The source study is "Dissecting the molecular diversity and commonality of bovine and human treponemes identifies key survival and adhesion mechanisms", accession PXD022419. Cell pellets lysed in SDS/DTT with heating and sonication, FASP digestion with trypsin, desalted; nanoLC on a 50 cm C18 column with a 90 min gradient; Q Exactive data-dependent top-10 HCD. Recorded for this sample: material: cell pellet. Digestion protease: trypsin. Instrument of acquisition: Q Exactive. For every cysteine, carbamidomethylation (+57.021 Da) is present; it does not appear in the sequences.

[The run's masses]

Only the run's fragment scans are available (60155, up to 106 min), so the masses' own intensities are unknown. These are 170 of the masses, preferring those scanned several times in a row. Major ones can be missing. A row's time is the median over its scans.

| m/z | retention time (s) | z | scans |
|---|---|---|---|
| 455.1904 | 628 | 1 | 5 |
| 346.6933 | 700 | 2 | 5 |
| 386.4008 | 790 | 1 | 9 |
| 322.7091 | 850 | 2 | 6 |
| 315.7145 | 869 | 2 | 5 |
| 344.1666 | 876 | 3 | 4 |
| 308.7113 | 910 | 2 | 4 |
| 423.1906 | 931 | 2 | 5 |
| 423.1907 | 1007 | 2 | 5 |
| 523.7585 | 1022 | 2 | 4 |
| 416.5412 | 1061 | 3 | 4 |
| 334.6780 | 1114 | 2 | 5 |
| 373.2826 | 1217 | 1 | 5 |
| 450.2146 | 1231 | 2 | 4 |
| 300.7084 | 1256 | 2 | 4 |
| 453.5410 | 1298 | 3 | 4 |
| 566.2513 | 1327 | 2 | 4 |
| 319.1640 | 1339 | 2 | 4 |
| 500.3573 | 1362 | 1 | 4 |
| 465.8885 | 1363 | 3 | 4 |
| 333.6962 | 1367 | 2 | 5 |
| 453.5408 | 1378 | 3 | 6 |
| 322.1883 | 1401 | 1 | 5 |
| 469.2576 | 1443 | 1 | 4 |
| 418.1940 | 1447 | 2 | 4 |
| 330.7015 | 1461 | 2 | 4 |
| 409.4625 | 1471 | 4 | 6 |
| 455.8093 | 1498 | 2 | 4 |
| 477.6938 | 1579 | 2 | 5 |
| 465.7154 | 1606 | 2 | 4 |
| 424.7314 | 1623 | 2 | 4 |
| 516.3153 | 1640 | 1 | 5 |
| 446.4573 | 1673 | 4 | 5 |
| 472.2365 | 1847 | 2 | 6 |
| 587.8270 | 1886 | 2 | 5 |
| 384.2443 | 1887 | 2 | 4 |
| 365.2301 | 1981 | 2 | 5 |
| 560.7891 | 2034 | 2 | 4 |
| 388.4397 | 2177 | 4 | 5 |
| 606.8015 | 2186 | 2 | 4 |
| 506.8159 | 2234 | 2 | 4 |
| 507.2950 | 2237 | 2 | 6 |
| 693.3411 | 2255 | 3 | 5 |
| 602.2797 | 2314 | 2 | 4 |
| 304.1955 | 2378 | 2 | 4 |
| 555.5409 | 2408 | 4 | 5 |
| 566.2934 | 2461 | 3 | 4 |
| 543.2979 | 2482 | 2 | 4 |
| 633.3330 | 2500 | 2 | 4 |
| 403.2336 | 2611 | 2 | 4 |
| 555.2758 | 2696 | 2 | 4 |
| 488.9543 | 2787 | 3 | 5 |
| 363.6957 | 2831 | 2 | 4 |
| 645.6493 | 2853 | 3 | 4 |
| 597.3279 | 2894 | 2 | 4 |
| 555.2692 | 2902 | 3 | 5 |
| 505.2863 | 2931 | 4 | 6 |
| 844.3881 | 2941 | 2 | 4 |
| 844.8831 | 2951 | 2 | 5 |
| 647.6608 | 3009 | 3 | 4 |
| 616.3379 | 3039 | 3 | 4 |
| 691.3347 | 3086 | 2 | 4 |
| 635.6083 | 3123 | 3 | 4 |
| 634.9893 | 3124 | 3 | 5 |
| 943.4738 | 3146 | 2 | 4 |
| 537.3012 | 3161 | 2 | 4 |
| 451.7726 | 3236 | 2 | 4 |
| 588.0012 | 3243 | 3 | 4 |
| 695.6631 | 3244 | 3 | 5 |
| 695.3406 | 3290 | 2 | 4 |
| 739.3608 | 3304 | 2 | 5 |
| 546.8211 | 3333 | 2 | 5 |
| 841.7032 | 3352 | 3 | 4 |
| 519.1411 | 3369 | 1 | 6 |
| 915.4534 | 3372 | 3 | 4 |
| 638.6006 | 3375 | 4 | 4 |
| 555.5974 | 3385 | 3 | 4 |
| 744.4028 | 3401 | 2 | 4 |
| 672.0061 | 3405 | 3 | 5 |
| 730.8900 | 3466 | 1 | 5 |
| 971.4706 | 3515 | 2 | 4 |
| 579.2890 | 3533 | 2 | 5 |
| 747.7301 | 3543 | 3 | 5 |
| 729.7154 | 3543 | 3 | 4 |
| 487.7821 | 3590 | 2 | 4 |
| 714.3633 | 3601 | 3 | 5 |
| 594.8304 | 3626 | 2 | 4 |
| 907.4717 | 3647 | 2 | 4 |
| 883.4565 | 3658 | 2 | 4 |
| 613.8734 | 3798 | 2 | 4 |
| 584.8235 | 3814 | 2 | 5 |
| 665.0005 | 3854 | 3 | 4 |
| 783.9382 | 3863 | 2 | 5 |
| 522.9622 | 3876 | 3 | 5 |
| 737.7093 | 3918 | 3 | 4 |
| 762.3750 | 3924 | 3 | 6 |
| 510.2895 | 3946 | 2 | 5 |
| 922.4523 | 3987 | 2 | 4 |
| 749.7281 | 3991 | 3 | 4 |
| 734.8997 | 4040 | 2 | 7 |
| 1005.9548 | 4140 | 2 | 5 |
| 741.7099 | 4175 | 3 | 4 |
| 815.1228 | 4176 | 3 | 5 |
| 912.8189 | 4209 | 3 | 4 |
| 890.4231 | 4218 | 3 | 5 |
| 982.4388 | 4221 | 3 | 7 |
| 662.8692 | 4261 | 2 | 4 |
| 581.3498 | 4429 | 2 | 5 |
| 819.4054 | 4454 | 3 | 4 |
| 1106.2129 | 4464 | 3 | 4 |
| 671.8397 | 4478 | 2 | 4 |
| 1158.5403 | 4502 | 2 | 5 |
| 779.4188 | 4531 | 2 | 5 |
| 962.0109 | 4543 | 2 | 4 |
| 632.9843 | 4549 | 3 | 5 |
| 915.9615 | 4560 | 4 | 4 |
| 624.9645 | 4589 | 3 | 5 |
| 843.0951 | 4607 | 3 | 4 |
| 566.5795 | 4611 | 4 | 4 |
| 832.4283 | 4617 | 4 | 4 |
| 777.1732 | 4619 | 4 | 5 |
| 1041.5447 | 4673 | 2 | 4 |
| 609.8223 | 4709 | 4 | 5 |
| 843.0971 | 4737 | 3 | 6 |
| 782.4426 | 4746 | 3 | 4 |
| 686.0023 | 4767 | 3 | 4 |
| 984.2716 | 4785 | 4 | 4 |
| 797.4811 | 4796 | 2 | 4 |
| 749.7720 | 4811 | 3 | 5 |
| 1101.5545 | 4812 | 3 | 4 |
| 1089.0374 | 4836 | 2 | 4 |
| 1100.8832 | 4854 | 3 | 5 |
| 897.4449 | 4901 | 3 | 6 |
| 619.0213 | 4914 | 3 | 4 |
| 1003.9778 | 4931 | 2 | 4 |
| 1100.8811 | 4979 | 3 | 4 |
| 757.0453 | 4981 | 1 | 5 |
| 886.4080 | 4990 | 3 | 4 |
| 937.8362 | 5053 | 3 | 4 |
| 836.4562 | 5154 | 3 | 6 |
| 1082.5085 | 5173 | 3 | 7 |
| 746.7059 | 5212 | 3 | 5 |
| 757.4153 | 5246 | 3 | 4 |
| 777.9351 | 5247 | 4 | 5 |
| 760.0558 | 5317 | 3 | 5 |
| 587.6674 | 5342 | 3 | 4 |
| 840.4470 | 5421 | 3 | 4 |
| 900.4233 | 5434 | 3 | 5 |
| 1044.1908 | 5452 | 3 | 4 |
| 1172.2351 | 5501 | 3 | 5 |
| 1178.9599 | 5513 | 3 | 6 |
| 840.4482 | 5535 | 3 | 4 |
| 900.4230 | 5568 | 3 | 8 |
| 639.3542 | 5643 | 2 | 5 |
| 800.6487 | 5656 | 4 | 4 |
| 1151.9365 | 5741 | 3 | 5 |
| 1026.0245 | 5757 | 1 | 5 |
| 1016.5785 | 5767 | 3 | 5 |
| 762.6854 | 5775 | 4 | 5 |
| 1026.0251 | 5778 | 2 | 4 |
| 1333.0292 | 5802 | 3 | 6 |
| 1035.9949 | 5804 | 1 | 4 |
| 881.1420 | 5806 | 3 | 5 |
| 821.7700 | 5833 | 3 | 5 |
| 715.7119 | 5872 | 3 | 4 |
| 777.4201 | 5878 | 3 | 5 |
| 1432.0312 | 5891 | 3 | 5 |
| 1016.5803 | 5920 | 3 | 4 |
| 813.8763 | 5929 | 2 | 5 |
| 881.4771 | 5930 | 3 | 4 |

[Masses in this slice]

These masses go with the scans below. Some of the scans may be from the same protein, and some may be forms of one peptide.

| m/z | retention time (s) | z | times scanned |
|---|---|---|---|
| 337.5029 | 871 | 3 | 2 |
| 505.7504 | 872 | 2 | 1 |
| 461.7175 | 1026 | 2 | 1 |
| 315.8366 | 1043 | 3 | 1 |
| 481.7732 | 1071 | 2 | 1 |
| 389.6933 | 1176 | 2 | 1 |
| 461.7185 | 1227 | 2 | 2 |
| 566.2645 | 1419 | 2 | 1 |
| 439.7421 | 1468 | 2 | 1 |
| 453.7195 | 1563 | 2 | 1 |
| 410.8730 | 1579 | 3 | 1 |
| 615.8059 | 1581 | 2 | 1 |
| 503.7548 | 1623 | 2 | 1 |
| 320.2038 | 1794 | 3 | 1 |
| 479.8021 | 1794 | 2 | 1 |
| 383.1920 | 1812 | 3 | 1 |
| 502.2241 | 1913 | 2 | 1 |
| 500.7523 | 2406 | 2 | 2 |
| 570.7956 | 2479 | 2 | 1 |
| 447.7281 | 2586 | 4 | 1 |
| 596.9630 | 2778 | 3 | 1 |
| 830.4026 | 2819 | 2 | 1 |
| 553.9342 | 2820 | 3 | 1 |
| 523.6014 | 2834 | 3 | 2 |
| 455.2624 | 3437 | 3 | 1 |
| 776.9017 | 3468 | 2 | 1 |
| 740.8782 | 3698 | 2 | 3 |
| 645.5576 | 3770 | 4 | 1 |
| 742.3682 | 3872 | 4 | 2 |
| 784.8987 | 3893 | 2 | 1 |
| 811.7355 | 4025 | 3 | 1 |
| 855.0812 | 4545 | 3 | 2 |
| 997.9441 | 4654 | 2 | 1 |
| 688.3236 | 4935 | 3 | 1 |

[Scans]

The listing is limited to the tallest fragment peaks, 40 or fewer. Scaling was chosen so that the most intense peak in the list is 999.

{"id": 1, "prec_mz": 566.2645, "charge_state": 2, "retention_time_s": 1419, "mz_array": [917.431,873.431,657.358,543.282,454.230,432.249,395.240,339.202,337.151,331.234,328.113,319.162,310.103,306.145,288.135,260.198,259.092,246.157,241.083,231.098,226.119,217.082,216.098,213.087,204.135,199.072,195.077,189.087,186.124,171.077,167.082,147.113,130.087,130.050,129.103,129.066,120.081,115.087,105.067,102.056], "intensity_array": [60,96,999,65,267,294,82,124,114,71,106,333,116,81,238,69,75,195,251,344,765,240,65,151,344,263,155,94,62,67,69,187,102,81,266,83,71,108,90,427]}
Best match: EESEPQIDGK - 99%
Ion assignments:
- 147.11: y1
- 204.14: y2
- 319.16: y3
- 432.25: y4
- 657.36: y6
- 873.43: y8
- 259.09: b2
- 129.10: y1-18
- 130.09: y1-17
- 186.12: y2-18
- 543.28: y5-17
- 241.08: b2-18
- 328.11: b3-18
- 102.06: a1
- 231.10: a2
- 189.09: internal ES-28
- 199.07: internal ES-18
- 217.08: internal ES
- 226.12: internal PQ
- 339.20: internal PQI
- 454.23: internal PQID

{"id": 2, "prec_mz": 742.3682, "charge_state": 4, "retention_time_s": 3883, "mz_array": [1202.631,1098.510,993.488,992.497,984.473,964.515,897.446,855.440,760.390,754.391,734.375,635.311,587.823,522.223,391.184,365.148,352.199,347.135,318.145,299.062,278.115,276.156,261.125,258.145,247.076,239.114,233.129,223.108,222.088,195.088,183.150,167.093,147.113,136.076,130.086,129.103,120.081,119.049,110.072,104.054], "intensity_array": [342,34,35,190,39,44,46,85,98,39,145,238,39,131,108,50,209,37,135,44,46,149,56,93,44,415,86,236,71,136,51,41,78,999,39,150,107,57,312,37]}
Best match: THLFENIHPIPYGVSYNSYVLMDEK - 99%
Ion assignments:
- 147.11: y1
- 276.16: y2
- 391.18: y3
- 522.22: y4
- 635.31: y5
- 734.38: y6
- 897.45: y7
- 984.47: y8
- 1098.51: y9
- 239.11: b2
- 352.20: b3
- 855.44: b7
- 992.50: b8
- 1202.63: b10
- 760.39: b13^2
- 129.10: y1-18
- 130.09: y1-17
- 258.15: y2-18
- 233.13: internal PY-28
- 247.08: internal MD
- 261.13: internal PY
- 278.12: internal YN
- 318.15: internal PYG
- 347.14: internal SYN-18
- 365.15: internal SYN
- 104.05: immonium M
- 110.07: immonium H
- 120.08: immonium F
- 136.08: immonium Y

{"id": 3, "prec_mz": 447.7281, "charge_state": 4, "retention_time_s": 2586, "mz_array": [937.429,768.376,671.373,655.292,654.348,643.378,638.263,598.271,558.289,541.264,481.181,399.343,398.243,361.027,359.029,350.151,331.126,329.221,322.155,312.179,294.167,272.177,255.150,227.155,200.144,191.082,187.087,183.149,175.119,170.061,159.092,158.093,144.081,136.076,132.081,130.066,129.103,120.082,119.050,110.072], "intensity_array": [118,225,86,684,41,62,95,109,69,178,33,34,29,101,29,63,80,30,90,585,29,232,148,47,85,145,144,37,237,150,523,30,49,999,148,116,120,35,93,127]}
Best match: KVTDNLYWIGGNDHR - 99%
Ion assignments:
- 175.12: y1
- 312.18: y2
- 598.27: y5
- 655.29: y6
- 768.38: y7
- 329.22: b3
- 558.29: b5
- 671.37: b6
- 158.09: y1-17
- 294.17: y2-18
- 638.26: y6-17
- 937.43: y8-17
- 541.26: b5-17
- 654.35: b6-17
- 643.38: a6
- 322.16: internal YW-28
- 331.13: internal TDN
- 350.15: internal YW
- 110.07: immonium H
- 136.08: immonium Y
- 159.09: immonium W

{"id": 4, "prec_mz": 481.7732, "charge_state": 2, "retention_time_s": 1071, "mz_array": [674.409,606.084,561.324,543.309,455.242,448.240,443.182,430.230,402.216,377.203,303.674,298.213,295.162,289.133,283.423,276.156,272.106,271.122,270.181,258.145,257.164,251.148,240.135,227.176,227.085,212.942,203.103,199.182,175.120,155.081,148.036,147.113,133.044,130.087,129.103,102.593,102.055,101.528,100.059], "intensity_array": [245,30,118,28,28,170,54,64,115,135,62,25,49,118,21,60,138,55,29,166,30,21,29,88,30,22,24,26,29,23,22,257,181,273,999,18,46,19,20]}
Best match: CKIIATEK - 99%
Ion assignments:
- 147.11: y1
- 276.16: y2
- 377.20: y3
- 448.24: y4
- 561.32: y5
- 674.41: y6
- 289.13: b2
- 402.22: b3
- 129.10: y1-18
- 130.09: y1-17
- 258.15: y2-18
- 430.23: y4-18
- 543.31: y5-18
- 271.12: b2-18
- 272.11: b2-17
- 133.04: a1
- 199.18: internal II-28
- 227.18: internal II
- 298.21: internal IIA
- 102.06: immonium E

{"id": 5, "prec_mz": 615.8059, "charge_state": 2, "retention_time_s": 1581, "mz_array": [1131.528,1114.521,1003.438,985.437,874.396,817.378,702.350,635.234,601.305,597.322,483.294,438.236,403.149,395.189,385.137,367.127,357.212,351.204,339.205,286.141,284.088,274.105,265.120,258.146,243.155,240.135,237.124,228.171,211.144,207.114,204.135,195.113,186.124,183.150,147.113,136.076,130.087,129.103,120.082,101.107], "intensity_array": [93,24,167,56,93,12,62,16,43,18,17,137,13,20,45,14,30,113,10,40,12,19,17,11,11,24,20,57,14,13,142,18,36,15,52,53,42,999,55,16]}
Best match: VKEGDTYSFGK - 99%
Ion assignments:
- 147.11: y1
- 204.14: y2
- 351.20: y3
- 438.24: y4
- 601.31: y5
- 702.35: y6
- 817.38: y7
- 874.40: y8
- 1003.44: y9
- 1131.53: y10
- 228.17: b2
- 357.21: b3
- 129.10: y1-18
- 130.09: y1-17
- 186.12: y2-18
- 985.44: y9-18
- 211.14: b2-17
- 339.21: b3-18
- 237.12: internal TY-28
- 240.14: internal KE-18
- 258.15: internal KE
- 265.12: internal TY
- 274.11: internal GDT
- 403.15: internal EGDT
- 101.11: immonium K
- 120.08: immonium F
- 136.08: immonium Y

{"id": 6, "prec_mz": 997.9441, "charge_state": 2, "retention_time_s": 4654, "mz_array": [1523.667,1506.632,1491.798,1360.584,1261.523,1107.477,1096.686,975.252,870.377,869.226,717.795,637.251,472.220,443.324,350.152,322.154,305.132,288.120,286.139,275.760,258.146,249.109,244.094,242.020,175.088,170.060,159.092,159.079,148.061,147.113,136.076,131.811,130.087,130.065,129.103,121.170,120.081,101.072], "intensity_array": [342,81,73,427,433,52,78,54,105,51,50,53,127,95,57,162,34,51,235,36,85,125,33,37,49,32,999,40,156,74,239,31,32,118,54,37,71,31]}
Best match: DGIWYVNNYSVENLGTE + a sodium ion in place of a proton (+21.982 Da) (site open) - 40%
Ion assignments:
- 148.06: y1
- 249.11: y2
- 870.38: y8
- 1261.52: y11
- 1360.58: y12
- 1523.67: y13
- 286.14: b3
- 472.22: b4
- 288.12: y3-18
- 1506.63: y13-17
- 1107.48: b9-18
- 258.15: a3
- 322.15: internal WY-28
- 350.15: internal WY
- 136.08: immonium Y
- 159.09: immonium W

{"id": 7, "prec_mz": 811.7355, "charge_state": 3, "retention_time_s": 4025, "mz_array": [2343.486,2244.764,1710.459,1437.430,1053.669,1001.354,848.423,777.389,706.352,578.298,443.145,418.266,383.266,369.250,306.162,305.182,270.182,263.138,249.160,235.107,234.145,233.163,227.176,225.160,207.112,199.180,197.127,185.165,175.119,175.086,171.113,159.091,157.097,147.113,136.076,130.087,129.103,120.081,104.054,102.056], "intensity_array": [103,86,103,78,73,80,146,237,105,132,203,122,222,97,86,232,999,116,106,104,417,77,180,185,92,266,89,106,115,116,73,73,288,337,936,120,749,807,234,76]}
Best match: GVLIVYASMYGSTENAAQCLASK - 99%
Ion assignments:
- 147.11: y1
- 234.15: y2
- 305.18: y3
- 418.27: y4
- 578.30: y5
- 706.35: y6
- 777.39: y7
- 848.42: y8
- 157.10: b2
- 270.18: b3
- 383.27: b4
- 130.09: y1-17
- 129.10: a2
- 199.18: internal LI-28
- 207.11: internal YA-28
- 227.18: internal LI
- 235.11: internal YA
- 263.14: internal VY
- 102.06: immonium E
- 104.05: immonium M
- 136.08: immonium Y

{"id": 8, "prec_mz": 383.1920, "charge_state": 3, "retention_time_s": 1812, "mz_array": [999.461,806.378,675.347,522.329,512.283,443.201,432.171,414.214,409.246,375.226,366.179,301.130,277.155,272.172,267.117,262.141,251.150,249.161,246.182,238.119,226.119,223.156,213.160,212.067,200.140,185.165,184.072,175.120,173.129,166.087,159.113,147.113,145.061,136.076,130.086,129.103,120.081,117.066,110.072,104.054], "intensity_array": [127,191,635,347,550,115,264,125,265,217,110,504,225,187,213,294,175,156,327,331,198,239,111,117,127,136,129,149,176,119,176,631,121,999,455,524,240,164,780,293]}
Best match: NNIMYHIDK - 99%
Ion assignments:
- 147.11: y1
- 262.14: y2
- 375.23: y3
- 512.28: y4
- 675.35: y5
- 129.10: y1-18
- 130.09: y1-17
- 212.07: b2-17
- 223.16: internal HI-28
- 251.15: internal HI
- 301.13: internal YH
- 366.18: internal HID
- 414.21: internal YHI
- 432.17: internal MYH
- 104.05: immonium M
- 110.07: immonium H
- 136.08: immonium Y

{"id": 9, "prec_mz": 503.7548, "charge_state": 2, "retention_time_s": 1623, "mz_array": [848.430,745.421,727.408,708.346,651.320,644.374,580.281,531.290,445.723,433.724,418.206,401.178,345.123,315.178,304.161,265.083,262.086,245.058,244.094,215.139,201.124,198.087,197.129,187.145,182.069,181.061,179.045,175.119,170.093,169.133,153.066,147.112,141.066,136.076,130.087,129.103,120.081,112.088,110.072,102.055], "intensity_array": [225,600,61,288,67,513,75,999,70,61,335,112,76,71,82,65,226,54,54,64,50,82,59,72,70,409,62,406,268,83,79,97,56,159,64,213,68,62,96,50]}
Best match: NM[Oxidation]TILNER - 99%
Ion assignments:
- 175.12: y1
- 304.16: y2
- 418.21: y3
- 531.29: y4
- 644.37: y5
- 745.42: y6
- 262.09: b2
- 401.18: y3-17
- 727.41: y6-18
- 198.09: b2-64
- 245.06: b2-17
- 345.12: b3-18
- 187.15: internal TI-28
- 197.13: internal TI-18
- 215.14: internal TI
- 244.09: internal NE
- 102.06: immonium E
- 112.09: immonium R-17

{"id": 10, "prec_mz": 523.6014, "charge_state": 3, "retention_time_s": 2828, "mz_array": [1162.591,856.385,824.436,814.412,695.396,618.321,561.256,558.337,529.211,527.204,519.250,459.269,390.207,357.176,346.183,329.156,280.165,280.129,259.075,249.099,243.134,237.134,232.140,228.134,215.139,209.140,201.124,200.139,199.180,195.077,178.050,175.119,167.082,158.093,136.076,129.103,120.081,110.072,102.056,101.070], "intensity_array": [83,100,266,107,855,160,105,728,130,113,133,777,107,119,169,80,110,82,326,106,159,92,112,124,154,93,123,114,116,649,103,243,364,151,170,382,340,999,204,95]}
Best match: QM[Oxidation]LENLEHVLNGR - 99%
Ion assignments:
- 175.12: y1
- 232.14: y2
- 346.18: y3
- 459.27: y4
- 558.34: y5
- 695.40: y6
- 824.44: y7
- 158.09: y1-17
- 329.16: y3-17
- 1162.59: y10-18
- 259.08: b2-17
- 856.39: b7-18
- 101.07: a1
- 200.14: internal NL-28
- 209.14: internal HV-28
- 215.14: internal LE-28
- 228.13: internal NL
- 237.13: internal HV
- 243.13: internal LE
- 357.18: internal LEN
- 102.06: immonium E
- 110.07: immonium H

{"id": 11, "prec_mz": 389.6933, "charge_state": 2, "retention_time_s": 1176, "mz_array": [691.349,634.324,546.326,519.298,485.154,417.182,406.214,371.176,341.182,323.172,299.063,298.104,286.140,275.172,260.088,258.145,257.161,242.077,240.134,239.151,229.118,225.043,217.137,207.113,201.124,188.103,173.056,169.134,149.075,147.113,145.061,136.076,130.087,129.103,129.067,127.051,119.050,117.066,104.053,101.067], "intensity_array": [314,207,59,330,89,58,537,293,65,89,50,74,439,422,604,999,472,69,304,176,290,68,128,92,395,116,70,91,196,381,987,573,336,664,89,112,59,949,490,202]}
Best match: SGDLMQK - 99%
Ion assignments:
- 147.11: y1
- 275.17: y2
- 406.21: y3
- 519.30: y4
- 634.32: y5
- 691.35: y6
- 145.06: b2
- 260.09: b3
- 129.10: y1-18
- 130.09: y1-17
- 257.16: y2-18
- 258.15: y2-17
- 127.05: b2-18
- 242.08: b3-18
- 117.07: a2
- 173.06: internal GD
- 201.12: internal DL-28
- 229.12: internal DL
- 286.14: internal GDL
- 417.18: internal GDLM
- 104.05: immonium M

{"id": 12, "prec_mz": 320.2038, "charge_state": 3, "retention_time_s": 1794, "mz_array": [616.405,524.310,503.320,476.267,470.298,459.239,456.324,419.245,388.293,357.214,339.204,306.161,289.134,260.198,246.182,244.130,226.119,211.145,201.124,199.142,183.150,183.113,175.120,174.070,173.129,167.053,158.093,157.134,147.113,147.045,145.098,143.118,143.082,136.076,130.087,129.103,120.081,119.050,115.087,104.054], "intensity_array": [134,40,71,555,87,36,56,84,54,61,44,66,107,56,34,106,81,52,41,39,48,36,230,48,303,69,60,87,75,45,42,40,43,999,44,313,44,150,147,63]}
Best match: AATVLDKIK - 99%
Ion assignments:
- 147.11: y1
- 260.20: y2
- 388.29: y3
- 503.32: y4
- 616.41: y5
- 143.08: b2
- 244.13: b3
- 129.10: y1-18
- 130.09: y1-17
- 226.12: b3-18
- 115.09: a2

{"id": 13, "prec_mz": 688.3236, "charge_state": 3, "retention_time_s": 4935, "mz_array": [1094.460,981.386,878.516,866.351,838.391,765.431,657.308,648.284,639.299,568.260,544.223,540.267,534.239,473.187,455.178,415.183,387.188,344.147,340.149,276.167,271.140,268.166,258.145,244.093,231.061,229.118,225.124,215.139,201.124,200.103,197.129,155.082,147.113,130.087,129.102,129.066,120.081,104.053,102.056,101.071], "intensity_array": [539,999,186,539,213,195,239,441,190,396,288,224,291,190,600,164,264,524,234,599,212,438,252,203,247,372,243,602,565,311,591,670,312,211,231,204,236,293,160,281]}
Best match: EIDDLAQAIIDSMNEEEK - 90%
Ion assignments:
- 147.11: y1
- 534.24: y4
- 648.28: y5
- 866.35: y7
- 981.39: y8
- 1094.46: y9
- 473.19: b4
- 657.31: b6
- 129.10: y1-18
- 130.09: y1-17
- 258.15: y2-18
- 387.19: y3-18
- 225.12: b2-18
- 340.15: b3-18
- 455.18: b4-18
- 568.26: b5-18
- 639.30: b6-18
- 838.39: b8-18
- 102.06: a1
- 215.14: a2
- 200.10: internal AQ
- 201.12: internal ID-28
- 229.12: internal ID
- 231.06: internal DD
- 244.09: internal NE
- 271.14: internal AQA
- 344.15: internal IDD
- 415.18: internal DDLA
- 101.07: immonium Q
- 104.05: immonium M

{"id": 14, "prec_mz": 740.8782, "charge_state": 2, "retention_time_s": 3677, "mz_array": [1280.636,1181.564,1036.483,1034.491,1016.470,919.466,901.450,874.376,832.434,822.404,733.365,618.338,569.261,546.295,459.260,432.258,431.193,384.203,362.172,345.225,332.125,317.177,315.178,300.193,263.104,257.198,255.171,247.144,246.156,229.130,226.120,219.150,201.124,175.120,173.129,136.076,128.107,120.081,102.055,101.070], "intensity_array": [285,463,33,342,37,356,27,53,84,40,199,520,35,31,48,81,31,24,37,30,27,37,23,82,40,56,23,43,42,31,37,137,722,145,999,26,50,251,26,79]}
Best match: TVVFDSVDWSVAR - 99%
Ion assignments:
- 175.12: y1
- 246.16: y2
- 345.23: y3
- 432.26: y4
- 618.34: y5
- 733.37: y6
- 832.43: y7
- 919.47: y8
- 1034.49: y9
- 1181.56: y10
- 1280.64: y11
- 201.12: b2
- 300.19: b3
- 229.13: y2-17
- 901.45: y8-18
- 173.13: a2
- 219.15: internal VF-28
- 247.14: internal VF
- 263.10: internal FD
- 362.17: internal VFD
- 120.08: immonium F

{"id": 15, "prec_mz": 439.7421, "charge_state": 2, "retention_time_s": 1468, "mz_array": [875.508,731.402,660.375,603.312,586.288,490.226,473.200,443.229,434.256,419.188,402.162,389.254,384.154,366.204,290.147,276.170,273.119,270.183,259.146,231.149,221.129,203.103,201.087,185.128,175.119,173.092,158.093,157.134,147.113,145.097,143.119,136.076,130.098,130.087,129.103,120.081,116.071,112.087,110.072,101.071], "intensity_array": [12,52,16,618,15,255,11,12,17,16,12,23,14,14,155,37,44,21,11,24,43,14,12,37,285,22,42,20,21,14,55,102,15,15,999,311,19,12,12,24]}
Best match: FKLAEDR - 99%
Ion assignments:
- 175.12: y1
- 290.15: y2
- 419.19: y3
- 490.23: y4
- 603.31: y5
- 731.40: y6
- 366.20: y6^2
- 276.17: b2
- 389.25: b3
- 158.09: y1-17
- 273.12: y2-17
- 402.16: y3-17
- 473.20: y4-17
- 586.29: y5-17
- 259.15: b2-17
- 157.13: internal LA-28
- 173.09: internal AE-28
- 185.13: internal LA
- 201.09: internal AE
- 112.09: immonium R-17
- 120.08: immonium F

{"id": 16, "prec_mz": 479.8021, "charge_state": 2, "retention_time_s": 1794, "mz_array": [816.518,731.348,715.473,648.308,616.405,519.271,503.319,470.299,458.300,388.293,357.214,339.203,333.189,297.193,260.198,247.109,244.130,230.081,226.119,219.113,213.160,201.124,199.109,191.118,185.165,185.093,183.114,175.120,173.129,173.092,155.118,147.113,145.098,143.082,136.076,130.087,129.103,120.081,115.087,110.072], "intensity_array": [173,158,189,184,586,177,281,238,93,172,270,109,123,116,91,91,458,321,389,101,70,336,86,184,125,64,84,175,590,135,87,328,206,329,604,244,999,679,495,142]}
The same neutral mass as scan 12, at another charge and at about the same time. Shared peaks include scan 12's b2, b3, y1, y2, y3, y4 and y5.
Best match: AATVLDKIK - 99%
Ion assignments:
- 147.11: y1
- 260.20: y2
- 388.29: y3
- 503.32: y4
- 616.41: y5
- 715.47: y6
- 816.52: y7
- 143.08: b2
- 244.13: b3
- 129.10: y1-18
- 130.09: y1-17
- 226.12: b3-18
- 115.09: a2
- 357.21: internal LDK
- 470.30: internal LDKI

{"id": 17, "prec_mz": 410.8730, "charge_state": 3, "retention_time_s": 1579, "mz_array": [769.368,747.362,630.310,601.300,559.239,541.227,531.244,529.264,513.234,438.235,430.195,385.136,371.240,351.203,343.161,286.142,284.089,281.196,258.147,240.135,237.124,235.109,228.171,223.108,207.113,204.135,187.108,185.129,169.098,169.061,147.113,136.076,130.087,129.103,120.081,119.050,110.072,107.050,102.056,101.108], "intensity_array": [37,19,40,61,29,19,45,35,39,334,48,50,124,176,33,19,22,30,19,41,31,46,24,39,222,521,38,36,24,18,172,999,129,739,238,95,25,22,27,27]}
Same neutral mass as scan 5, in a different charge state and at about the same time. The peaks in common include that scan's b2, y1, y2, y3, y4 and y5.
Best match: VKEGDTYSFGK - 99%
Ion assignments:
- 147.11: y1
- 204.14: y2
- 351.20: y3
- 438.24: y4
- 601.30: y5
- 228.17: b2
- 529.26: b5
- 630.31: b6
- 129.10: y1-18
- 130.09: y1-17
- 187.11: y2-17
- 343.16: y6-17^2
- 207.11: internal SF-28
- 235.11: internal SF
- 240.14: internal KE-18
- 258.15: internal KE
- 430.20: internal KEGD
- 101.11: immonium K
- 102.06: immonium E
- 120.08: immonium F
- 136.08: immonium Y

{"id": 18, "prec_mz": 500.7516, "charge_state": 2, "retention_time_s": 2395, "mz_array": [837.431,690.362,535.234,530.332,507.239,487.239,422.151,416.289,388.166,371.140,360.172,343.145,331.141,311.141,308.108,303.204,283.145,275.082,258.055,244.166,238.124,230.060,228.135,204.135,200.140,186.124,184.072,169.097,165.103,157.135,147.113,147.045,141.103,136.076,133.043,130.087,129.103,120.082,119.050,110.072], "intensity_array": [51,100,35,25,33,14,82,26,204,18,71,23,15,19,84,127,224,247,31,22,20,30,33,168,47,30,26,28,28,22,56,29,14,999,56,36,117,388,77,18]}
Best match: YFCNIVGK - 99%
Ion assignments:
- 147.11: y1
- 204.14: y2
- 303.20: y3
- 416.29: y4
- 530.33: y5
- 690.36: y6
- 837.43: y7
- 311.14: b2
- 129.10: y1-18
- 130.09: y1-17
- 186.12: y2-18
- 283.15: a2
- 200.14: internal NI-28
- 228.14: internal NI
- 275.08: internal CN
- 308.11: internal FC
- 388.17: internal CNI
- 422.15: internal FCN
- 487.24: internal CNIV
- 535.23: internal FCNI
- 120.08: immonium F
- 133.04: immonium C(cam)
- 136.08: immonium Y

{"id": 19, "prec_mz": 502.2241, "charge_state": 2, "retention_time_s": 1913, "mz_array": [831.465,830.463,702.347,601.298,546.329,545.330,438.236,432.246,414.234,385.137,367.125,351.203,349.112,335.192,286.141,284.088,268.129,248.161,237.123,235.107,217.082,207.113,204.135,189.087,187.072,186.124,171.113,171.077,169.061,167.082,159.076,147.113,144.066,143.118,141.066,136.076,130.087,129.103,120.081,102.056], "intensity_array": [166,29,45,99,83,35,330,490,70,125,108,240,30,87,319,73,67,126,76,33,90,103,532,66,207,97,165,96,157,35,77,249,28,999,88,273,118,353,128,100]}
Relative to scan 17, this peptide measures about 227.16 Da lighter. The peaks in common include that scan's y1, y2, y3, y4 and y5.
Best match: EGDTYSFGK - 99%
Ion assignments:
- 147.11: y1
- 204.14: y2
- 351.20: y3
- 438.24: y4
- 601.30: y5
- 702.35: y6
- 187.07: b2
- 129.10: y1-18
- 130.09: y1-17
- 186.12: y2-18
- 169.06: b2-18
- 284.09: b3-18
- 385.14: b4-18
- 102.06: a1
- 159.08: a2
- 189.09: internal DT-28
- 207.11: internal SF-28
- 217.08: internal DT
- 235.11: internal SF
- 120.08: immonium F
- 136.08: immonium Y
Further peaks fit a co-eluting peptide: AVGEVLPSTK, charge 2, m/z 500.79; its peaks: b2 171.11, y2 248.16, y3 335.19, y4 432.25, y5 545.33, y8 830.46

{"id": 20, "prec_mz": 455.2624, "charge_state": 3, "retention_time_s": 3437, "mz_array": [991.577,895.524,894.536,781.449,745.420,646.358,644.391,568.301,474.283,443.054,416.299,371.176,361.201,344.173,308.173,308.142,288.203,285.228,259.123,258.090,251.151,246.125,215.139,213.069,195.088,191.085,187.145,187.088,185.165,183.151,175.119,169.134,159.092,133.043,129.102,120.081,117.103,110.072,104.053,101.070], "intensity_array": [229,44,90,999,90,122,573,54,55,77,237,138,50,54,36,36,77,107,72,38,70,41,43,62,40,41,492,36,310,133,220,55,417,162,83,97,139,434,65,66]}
Best match: IVCPLHGLIWR - 99%
Ion assignments:
- 175.12: y1
- 361.20: y2
- 474.28: y3
- 644.39: y5
- 781.45: y6
- 894.54: y7
- 991.58: y8
- 344.17: y2-17
- 185.17: a2
- 195.09: internal HG
- 251.15: internal LH
- 258.09: internal CP
- 308.17: internal LHG
- 371.18: internal CPL
- 110.07: immonium H
- 133.04: immonium C(cam)
- 159.09: immonium W

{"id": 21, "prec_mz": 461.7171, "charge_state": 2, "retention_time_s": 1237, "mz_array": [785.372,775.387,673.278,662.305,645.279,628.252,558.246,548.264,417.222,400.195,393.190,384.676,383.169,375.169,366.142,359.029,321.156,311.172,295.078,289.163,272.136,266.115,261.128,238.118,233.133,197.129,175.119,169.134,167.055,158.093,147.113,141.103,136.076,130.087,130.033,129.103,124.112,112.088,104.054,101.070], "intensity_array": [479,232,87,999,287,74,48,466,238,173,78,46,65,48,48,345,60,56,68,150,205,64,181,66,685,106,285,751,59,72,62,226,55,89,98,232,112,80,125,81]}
Best match: M[Oxidation]LNMQNR - 99%
Ion assignments:
- 175.12: y1
- 289.16: y2
- 417.22: y3
- 548.26: y4
- 662.31: y5
- 775.39: y6
- 261.13: b2
- 375.17: b3
- 158.09: y1-17
- 272.14: y2-17
- 400.20: y3-17
- 645.28: y5-17
- 197.13: b2-64
- 311.17: b3-64
- 233.13: a2
- 101.07: immonium Q
- 104.05: immonium M
- 112.09: immonium R-17

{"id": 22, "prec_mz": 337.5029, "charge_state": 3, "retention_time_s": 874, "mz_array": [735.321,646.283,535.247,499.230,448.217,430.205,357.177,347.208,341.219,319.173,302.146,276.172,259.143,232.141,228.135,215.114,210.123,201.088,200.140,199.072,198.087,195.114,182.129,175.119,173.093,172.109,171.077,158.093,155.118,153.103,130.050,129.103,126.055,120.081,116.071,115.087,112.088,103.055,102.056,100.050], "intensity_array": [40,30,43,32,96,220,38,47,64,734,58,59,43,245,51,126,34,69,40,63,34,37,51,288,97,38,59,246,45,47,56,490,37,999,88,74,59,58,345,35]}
Best match: FKAESESGR - 98%
Ion assignments:
- 175.12: y1
- 232.14: y2
- 319.17: y3
- 448.22: y4
- 535.25: y5
- 276.17: b2
- 347.21: b3
- 158.09: y1-17
- 215.11: y2-17
- 302.15: y3-17
- 430.21: y4-18
- 646.28: y6-18
- 259.14: b2-17
- 173.09: internal AE-28
- 200.14: internal KA
- 201.09: internal AE
- 102.06: immonium E
- 112.09: immonium R-17
- 120.08: immonium F

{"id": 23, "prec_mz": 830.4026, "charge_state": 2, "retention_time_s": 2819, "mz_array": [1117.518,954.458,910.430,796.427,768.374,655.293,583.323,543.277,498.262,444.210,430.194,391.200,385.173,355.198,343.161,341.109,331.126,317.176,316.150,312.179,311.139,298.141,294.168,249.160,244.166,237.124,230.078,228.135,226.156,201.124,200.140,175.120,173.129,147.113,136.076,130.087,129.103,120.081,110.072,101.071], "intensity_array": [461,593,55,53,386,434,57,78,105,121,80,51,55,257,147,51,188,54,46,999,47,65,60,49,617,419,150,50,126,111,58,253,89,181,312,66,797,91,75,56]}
Compared with scan 3, the neutral mass is about 128.09 Da lighter. The peaks in common include scan 3's y1, y2, y6 and y7. Shifted by that mass: that scan's b3 to 201.12 (b2 here), b5 to 430.19 (b4 here), b6 to 543.28 (b5 here).
Best match: VTDNLYWIGGNDHR - 99%
Ion assignments:
- 175.12: y1
- 312.18: y2
- 655.29: y6
- 768.37: y7
- 954.46: y8
- 1117.52: y9
- 201.12: b2
- 316.15: b3
- 430.19: b4
- 543.28: b5
- 294.17: y2-18
- 298.14: b3-18
- 173.13: a2
- 200.14: internal NL-28
- 228.14: internal NL
- 230.08: internal DN
- 331.13: internal TDN
- 343.16: internal DNL
- 391.20: internal NLY
- 444.21: internal TDNL
- 110.07: immonium H
- 136.08: immonium Y

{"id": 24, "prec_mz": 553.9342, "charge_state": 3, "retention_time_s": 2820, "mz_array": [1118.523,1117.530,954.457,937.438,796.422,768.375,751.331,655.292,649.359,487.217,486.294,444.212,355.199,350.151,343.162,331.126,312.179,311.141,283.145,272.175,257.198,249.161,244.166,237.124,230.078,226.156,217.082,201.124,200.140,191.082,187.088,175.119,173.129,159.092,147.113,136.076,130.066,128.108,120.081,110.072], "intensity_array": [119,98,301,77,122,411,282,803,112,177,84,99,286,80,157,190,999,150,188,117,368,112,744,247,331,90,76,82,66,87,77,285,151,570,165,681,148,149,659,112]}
Same neutral mass as scan 23, at another charge and at about the same time. The peaks in common include scan 23's b2, y1, y2, y6, y7, y8 and y9.
Best match: VTDNLYWIGGNDHR - 99%
Ion assignments:
- 175.12: y1
- 312.18: y2
- 655.29: y6
- 768.38: y7
- 954.46: y8
- 1117.53: y9
- 201.12: b2
- 937.44: y8-17
- 173.13: a2
- 217.08: internal TD
- 230.08: internal DN
- 331.13: internal TDN
- 343.16: internal DNL
- 350.15: internal YW
- 444.21: internal TDNL
- 110.07: immonium H
- 136.08: immonium Y
- 159.09: immonium W
- 1118.52: y9 M+1
Further peaks fit a co-eluting peptide: TYKENDIFYIEPK, charge 3, m/z 553.95; its peaks: y1 147.11, y2 244.17, y4 486.29, y5 649.36, b6 751.33, y6 796.42

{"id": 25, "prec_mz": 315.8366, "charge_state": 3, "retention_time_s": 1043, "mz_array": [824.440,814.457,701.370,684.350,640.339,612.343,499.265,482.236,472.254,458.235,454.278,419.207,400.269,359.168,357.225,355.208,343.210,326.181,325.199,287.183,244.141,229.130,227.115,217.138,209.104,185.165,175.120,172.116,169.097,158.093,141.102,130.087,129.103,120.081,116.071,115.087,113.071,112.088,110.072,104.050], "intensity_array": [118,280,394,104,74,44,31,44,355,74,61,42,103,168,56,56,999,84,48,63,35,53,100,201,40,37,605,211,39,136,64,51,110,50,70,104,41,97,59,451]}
Best match: MLSRDPAR - 98%
Ion assignments:
- 175.12: y1
- 343.21: y3
- 458.24: y4
- 701.37: y6
- 814.46: y7
- 158.09: y1-17
- 229.13: y2-17
- 325.20: y3-18
- 326.18: y3-17
- 684.35: y6-17
- 217.14: a2
- 141.10: internal PA-28
- 169.10: internal PA
- 244.14: internal SR
- 357.23: internal LSR
- 359.17: internal SRD
- 472.25: internal LSRD
- 112.09: immonium R-17

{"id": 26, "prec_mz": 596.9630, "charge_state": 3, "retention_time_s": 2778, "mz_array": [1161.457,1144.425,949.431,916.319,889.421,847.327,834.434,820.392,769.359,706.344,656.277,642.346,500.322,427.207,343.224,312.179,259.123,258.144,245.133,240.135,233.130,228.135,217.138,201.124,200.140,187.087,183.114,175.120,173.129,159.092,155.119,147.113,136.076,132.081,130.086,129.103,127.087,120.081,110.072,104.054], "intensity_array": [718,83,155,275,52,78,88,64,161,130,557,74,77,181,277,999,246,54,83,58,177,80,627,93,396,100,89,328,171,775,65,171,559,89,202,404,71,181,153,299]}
Against scan 3, the neutral mass is about 0.98 Da heavier. Shared peaks include scan 3's y1 and y2. Moved by the same mass: that scan's y6 to 656.28, y7 to 769.36.
Best match: KVTDNLYWIGGN[Deamidated]DHR - 90%
Ion assignments:
- 175.12: y1
- 312.18: y2
- 427.21: y3
- 656.28: y6
- 769.36: y7
- 834.43: b7
- 173.13: internal VT-28
- 183.11: internal VT-18
- 200.14: internal NL-28
- 201.12: internal VT
- 228.14: internal NL
- 110.07: immonium H
- 136.08: immonium Y
- 159.09: immonium W

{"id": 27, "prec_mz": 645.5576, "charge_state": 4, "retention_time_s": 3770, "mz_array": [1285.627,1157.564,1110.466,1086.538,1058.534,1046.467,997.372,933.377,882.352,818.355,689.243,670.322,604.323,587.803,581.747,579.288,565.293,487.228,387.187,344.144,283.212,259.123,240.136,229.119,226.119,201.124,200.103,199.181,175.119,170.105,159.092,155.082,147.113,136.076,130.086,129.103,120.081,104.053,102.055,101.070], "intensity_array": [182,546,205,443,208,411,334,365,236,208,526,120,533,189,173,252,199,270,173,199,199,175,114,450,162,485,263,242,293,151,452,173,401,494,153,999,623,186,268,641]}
Best match: DKEKEIDDLAQAIIDSM[Oxidation]NEEEK - 90%
Ion assignments:
- 147.11: y1
- 882.35: y7
- 997.37: y8
- 1110.47: y9
- 487.23: b8^2
- 1086.54: b9
- 1157.56: b10
- 579.29: b10^2
- 1285.63: b11
- 129.10: y1-18
- 130.09: y1-17
- 387.19: y3-18
- 818.36: y7-64
- 933.38: y8-64
- 1046.47: y9-64
- 226.12: b2-18
- 670.32: b12-17^2
- 1058.53: a9
- 344.14: internal IDD
- 101.07: immonium Q
- 102.06: immonium E
- 104.05: immonium M

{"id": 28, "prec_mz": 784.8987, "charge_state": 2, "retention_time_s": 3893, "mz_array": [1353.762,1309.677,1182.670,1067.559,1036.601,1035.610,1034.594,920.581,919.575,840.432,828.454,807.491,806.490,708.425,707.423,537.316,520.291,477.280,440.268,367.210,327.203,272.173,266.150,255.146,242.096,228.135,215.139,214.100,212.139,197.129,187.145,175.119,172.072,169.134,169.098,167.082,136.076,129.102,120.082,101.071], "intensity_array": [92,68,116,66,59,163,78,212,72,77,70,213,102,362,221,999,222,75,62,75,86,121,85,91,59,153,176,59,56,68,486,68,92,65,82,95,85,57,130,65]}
Best match: QMLENLEH[Oxidation]VLNGR - 35%
Ion assignments:
- 175.12: y1
- 840.43: y7
- 1067.56: y9
- 1309.68: y11
- 242.10: b2-18
- 101.07: a1

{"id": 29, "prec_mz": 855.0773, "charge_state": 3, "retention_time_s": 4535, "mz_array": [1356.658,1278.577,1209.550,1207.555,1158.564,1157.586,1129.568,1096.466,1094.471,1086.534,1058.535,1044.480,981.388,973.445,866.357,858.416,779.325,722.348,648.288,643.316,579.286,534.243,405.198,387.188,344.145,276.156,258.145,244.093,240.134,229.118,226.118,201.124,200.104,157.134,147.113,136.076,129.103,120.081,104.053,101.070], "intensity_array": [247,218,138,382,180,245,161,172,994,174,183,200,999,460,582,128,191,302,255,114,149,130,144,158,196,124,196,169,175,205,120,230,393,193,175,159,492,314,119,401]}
Relative to scan 27, this peptide measures about 15.99 Da lighter. Shared peaks include that scan's b9, b10, b10^2 and y1. Moved by the same mass: that scan's y7 to 866.36, y8 to 981.39, y9 to 1094.47.
Best match: DKEKEIDDLAQAIIDSMNEEEK - 99%
Ion assignments:
- 147.11: y1
- 276.16: y2
- 405.20: y3
- 534.24: y4
- 648.29: y5
- 779.33: y6
- 866.36: y7
- 981.39: y8
- 1094.47: y9
- 1207.56: y10
- 1278.58: y11
- 858.42: b7
- 973.45: b8
- 1086.53: b9
- 1157.59: b10
- 579.29: b10^2
- 643.32: b11^2
- 1356.66: b12
- 129.10: y1-18
- 258.15: y2-18
- 387.19: y3-18
- 226.12: b2-18
- 1058.54: a9
- 1129.57: a10
- 200.10: internal AQ
- 201.12: internal ID-28
- 229.12: internal ID
- 244.09: internal NE
- 344.15: internal IDD
- 101.07: immonium Q
- 104.05: immonium M

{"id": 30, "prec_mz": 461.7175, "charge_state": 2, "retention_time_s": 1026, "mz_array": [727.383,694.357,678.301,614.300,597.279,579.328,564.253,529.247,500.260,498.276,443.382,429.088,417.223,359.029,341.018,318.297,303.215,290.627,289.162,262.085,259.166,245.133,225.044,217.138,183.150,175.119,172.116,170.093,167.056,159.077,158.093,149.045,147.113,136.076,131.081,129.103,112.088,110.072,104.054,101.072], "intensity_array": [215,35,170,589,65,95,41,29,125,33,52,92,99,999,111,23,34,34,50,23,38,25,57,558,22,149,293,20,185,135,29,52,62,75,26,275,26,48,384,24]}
The same precursor as scan 21, but 4 min earlier. A modification may sit on another residue here, which would move the fragments between the two sites. The peaks in common include scan 21's y1, y2 and y3.
Best match: MLNM[Oxidation]QNR - 99%
Ion assignments:
- 175.12: y1
- 289.16: y2
- 417.22: y3
- 564.25: y4
- 678.30: y5
- 245.13: b2
- 158.09: y1-17
- 500.26: y4-64
- 614.30: y5-64
- 727.38: y6-64
- 217.14: a2
- 101.07: immonium Q
- 104.05: immonium M
- 112.09: immonium R-17

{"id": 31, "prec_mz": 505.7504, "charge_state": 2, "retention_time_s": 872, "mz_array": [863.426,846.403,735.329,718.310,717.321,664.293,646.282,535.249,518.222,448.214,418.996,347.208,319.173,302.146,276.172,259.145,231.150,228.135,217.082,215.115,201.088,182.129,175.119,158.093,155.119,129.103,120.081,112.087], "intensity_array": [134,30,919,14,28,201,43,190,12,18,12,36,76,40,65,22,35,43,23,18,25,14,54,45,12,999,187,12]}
Same neutral mass as scan 22, in a different charge state and at about the same time. The peaks in common include that scan's b2, b3, y1, y3, y4 and y5.
Best match: FKAESESGR - 99%
Ion assignments:
- 175.12: y1
- 319.17: y3
- 448.21: y4
- 535.25: y5
- 664.29: y6
- 735.33: y7
- 863.43: y8
- 276.17: b2
- 347.21: b3
- 158.09: y1-17
- 215.12: y2-17
- 302.15: y3-17
- 518.22: y5-17
- 646.28: y6-18
- 717.32: y7-18
- 846.40: y8-17
- 259.15: b2-17
- 201.09: internal AE
- 217.08: internal ES
- 112.09: immonium R-17
- 120.08: immonium F

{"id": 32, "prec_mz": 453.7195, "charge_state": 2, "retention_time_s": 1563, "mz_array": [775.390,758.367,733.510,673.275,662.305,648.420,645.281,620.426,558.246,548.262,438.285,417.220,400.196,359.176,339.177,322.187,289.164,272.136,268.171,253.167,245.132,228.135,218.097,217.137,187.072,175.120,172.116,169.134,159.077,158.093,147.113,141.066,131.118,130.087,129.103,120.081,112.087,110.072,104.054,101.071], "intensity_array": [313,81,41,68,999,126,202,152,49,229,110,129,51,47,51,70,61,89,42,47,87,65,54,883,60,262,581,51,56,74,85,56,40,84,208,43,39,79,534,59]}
Relative to scan 21, this peptide measures about 16.00 Da lighter. Recurring here: scan 21's y1, y2, y3, y4, y5 and y6. Shifted by that mass: that scan's b2 to 245.13, b3 to 359.18.
Best match: MLNMQNR - 99%
Ion assignments:
- 175.12: y1
- 289.16: y2
- 417.22: y3
- 548.26: y4
- 662.31: y5
- 775.39: y6
- 245.13: b2
- 359.18: b3
- 158.09: y1-17
- 272.14: y2-17
- 400.20: y3-17
- 645.28: y5-17
- 758.37: y6-17
- 217.14: a2
- 228.14: internal LN
- 101.07: immonium Q
- 104.05: immonium M
- 112.09: immonium R-17

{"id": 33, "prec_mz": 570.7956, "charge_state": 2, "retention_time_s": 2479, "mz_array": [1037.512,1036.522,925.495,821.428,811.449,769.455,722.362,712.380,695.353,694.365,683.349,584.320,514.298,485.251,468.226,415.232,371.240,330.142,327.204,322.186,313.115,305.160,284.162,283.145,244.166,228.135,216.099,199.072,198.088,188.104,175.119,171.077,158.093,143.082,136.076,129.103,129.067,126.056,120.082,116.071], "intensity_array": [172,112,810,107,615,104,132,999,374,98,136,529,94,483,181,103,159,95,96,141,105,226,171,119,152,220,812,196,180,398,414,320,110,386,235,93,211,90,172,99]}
Best match: NTNVQVYFR - 99%
Ion assignments:
- 175.12: y1
- 322.19: y2
- 485.25: y3
- 584.32: y4
- 712.38: y5
- 811.45: y6
- 925.50: y7
- 216.10: b2
- 330.14: b3
- 158.09: y1-17
- 305.16: y2-17
- 468.23: y3-17
- 695.35: y5-17
- 198.09: b2-18
- 199.07: b2-17
- 313.12: b3-17
- 188.10: a2
- 228.14: internal VQ
- 327.20: internal VQV
- 120.08: immonium F
- 136.08: immonium Y

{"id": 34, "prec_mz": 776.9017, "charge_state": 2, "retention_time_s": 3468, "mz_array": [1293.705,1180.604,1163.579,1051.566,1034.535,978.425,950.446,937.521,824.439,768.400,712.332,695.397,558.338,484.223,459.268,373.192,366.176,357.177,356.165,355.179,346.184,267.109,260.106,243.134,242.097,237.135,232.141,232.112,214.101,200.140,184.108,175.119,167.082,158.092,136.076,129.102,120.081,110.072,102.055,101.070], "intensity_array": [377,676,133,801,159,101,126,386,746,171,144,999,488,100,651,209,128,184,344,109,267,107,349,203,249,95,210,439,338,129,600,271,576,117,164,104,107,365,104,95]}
Against scan 10, this peptide measures about 15.99 Da lighter. Shared peaks include that scan's y1, y2, y3, y4, y5, y6 and y7.
Best match: QMLENLEHVLNGR - 99%
Ion assignments:
- 175.12: y1
- 232.14: y2
- 346.18: y3
- 459.27: y4
- 558.34: y5
- 695.40: y6
- 824.44: y7
- 937.52: y8
- 1051.57: y9
- 1180.60: y10
- 1293.71: y11
- 260.11: b2
- 373.19: b3
- 158.09: y1-17
- 1034.54: y9-17
- 1163.58: y10-17
- 242.10: b2-18
- 355.18: b3-18
- 356.17: b3-17
- 484.22: b4-18
- 712.33: b6-17
- 101.07: a1
- 232.11: a2
- 237.14: internal HV
- 243.13: internal LE
- 267.11: internal EH
- 357.18: internal LEN
- 366.18: internal EHV
- 102.06: immonium E
- 110.07: immonium H

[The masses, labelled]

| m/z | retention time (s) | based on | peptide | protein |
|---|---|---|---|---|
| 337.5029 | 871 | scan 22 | FKAESESGR | Uncharacterized protein (A0A0B7GSV9) |
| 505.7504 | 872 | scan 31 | FKAESESGR | Uncharacterized protein (A0A0B7GSV9) |
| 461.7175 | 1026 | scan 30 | MLNM[Oxidation]QNR | FprA family A-type flavoprotein (A0A0B7GWN0) |
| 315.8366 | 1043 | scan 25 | MLSRDPAR | Uncharacterized protein (A0A0B7GSV9) |
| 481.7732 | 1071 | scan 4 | CKIIATEK | FprA family A-type flavoprotein (A0A0B7GWN0) |
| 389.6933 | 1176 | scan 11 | SGDLMQK | FprA family A-type flavoprotein (A0A0B7GWN0) |
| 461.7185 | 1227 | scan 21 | M[Oxidation]LNMQNR | FprA family A-type flavoprotein (A0A0B7GWN0) |
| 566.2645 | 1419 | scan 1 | EESEPQIDGK | Uncharacterized protein (A0A0B7GSV9) |
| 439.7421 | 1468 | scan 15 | FKLAEDR | Uncharacterized protein (A0A0B7GSV9) |
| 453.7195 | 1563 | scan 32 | MLNMQNR | FprA family A-type flavoprotein (A0A0B7GWN0) |
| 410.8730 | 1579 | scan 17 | VKEGDTYSFGK | FprA family A-type flavoprotein (A0A0B7GWN0) |
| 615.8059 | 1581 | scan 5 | VKEGDTYSFGK | FprA family A-type flavoprotein (A0A0B7GWN0) |
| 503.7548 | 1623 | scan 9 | NM[Oxidation]TILNER | FprA family A-type flavoprotein (A0A0B7GWN0) |
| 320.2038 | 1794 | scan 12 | AATVLDKIK | FprA family A-type flavoprotein (A0A0B7GWN0) |
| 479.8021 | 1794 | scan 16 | AATVLDKIK | FprA family A-type flavoprotein (A0A0B7GWN0) |
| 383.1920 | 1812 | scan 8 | NNIMYHIDK | FprA family A-type flavoprotein (A0A0B7GWN0) |
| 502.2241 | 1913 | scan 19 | EGDTYSFGK | FprA family A-type flavoprotein (A0A0B7GWN0) |
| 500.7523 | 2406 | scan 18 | YFCNIVGK | FprA family A-type flavoprotein (A0A0B7GWN0) |
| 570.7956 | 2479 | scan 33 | NTNVQVYFR | Uncharacterized protein (A0A0B7GSV9) |
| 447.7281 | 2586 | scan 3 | KVTDNLYWIGGNDHR | FprA family A-type flavoprotein (A0A0B7GWN0) |
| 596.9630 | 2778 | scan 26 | KVTDNLYWIGGN[Deamidated]DHR | FprA family A-type flavoprotein (A0A0B7GWN0) |
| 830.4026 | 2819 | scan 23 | VTDNLYWIGGNDHR | FprA family A-type flavoprotein (A0A0B7GWN0) |
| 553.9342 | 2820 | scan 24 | VTDNLYWIGGNDHR | FprA family A-type flavoprotein (A0A0B7GWN0) |
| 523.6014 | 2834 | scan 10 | QM[Oxidation]LENLEHVLNGR | FprA family A-type flavoprotein (A0A0B7GWN0) |
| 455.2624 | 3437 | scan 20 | IVCPLHGLIWR | FprA family A-type flavoprotein (A0A0B7GWN0) |
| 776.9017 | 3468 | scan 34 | QMLENLEHVLNGR | FprA family A-type flavoprotein (A0A0B7GWN0) |
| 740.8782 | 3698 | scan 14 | TVVFDSVDWSVAR | FprA family A-type flavoprotein (A0A0B7GWN0) |
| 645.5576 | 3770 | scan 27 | DKEKEIDDLAQAIIDSM[Oxidation]NEEEK | FprA family A-type flavoprotein (A0A0B7GWN0) |
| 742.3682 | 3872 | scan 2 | THLFENIHPIPYGVSYNSYVLMDEK | FprA family A-type flavoprotein (A0A0B7GWN0) |
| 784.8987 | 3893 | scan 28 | QMLENLEH[Oxidation]VLNGR (only a guess) | FprA family A-type flavoprotein (A0A0B7GWN0), if the peptide is right |
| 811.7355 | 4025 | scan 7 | GVLIVYASMYGSTENAAQCLASK | FprA family A-type flavoprotein (A0A0B7GWN0) |
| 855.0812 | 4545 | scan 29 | DKEKEIDDLAQAIIDSMNEEEK | FprA family A-type flavoprotein (A0A0B7GWN0) |
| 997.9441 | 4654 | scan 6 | DGIWYVNNYSVENLGTE with a sodium ion in place of a proton (+21.982 Da); the site is not settled (only a guess) | Uncharacterized protein (A0A0B7GSV9), if the peptide is right |
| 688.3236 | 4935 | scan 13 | EIDDLAQAIIDSMNEEEK | FprA family A-type flavoprotein (A0A0B7GWN0) |

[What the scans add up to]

- Scans 1, 15, 22, 25, 31 and 33: 5 peptides of Uncharacterized protein (FUT82_09005, A0A0B7GSV9, Treponema phagedenis). These scans cover residues 20-29, 68-74, 101-109, 224-231 and 235-243 of its 325 residues. Scan 6 may belong here too.
- Scans 2, 3, 4, 5, 7, 8, 9, 10, 11, 12, 13, 14, 16, 17, 18, 19, 20, 21, 23, 24, 26, 27, 29, 30, 32 and 34: 18 peptides of FprA family A-type flavoprotein (FUT82_13570, A0A0B7GWN0, Treponema phagedenis). These scans cover residues 6-71, 99-106, 126-136, 197-204, 216-244, 257-279, 335-341, 355-361, 369-376 and 386-407 of its 407 residues. Scan 28 may belong here too.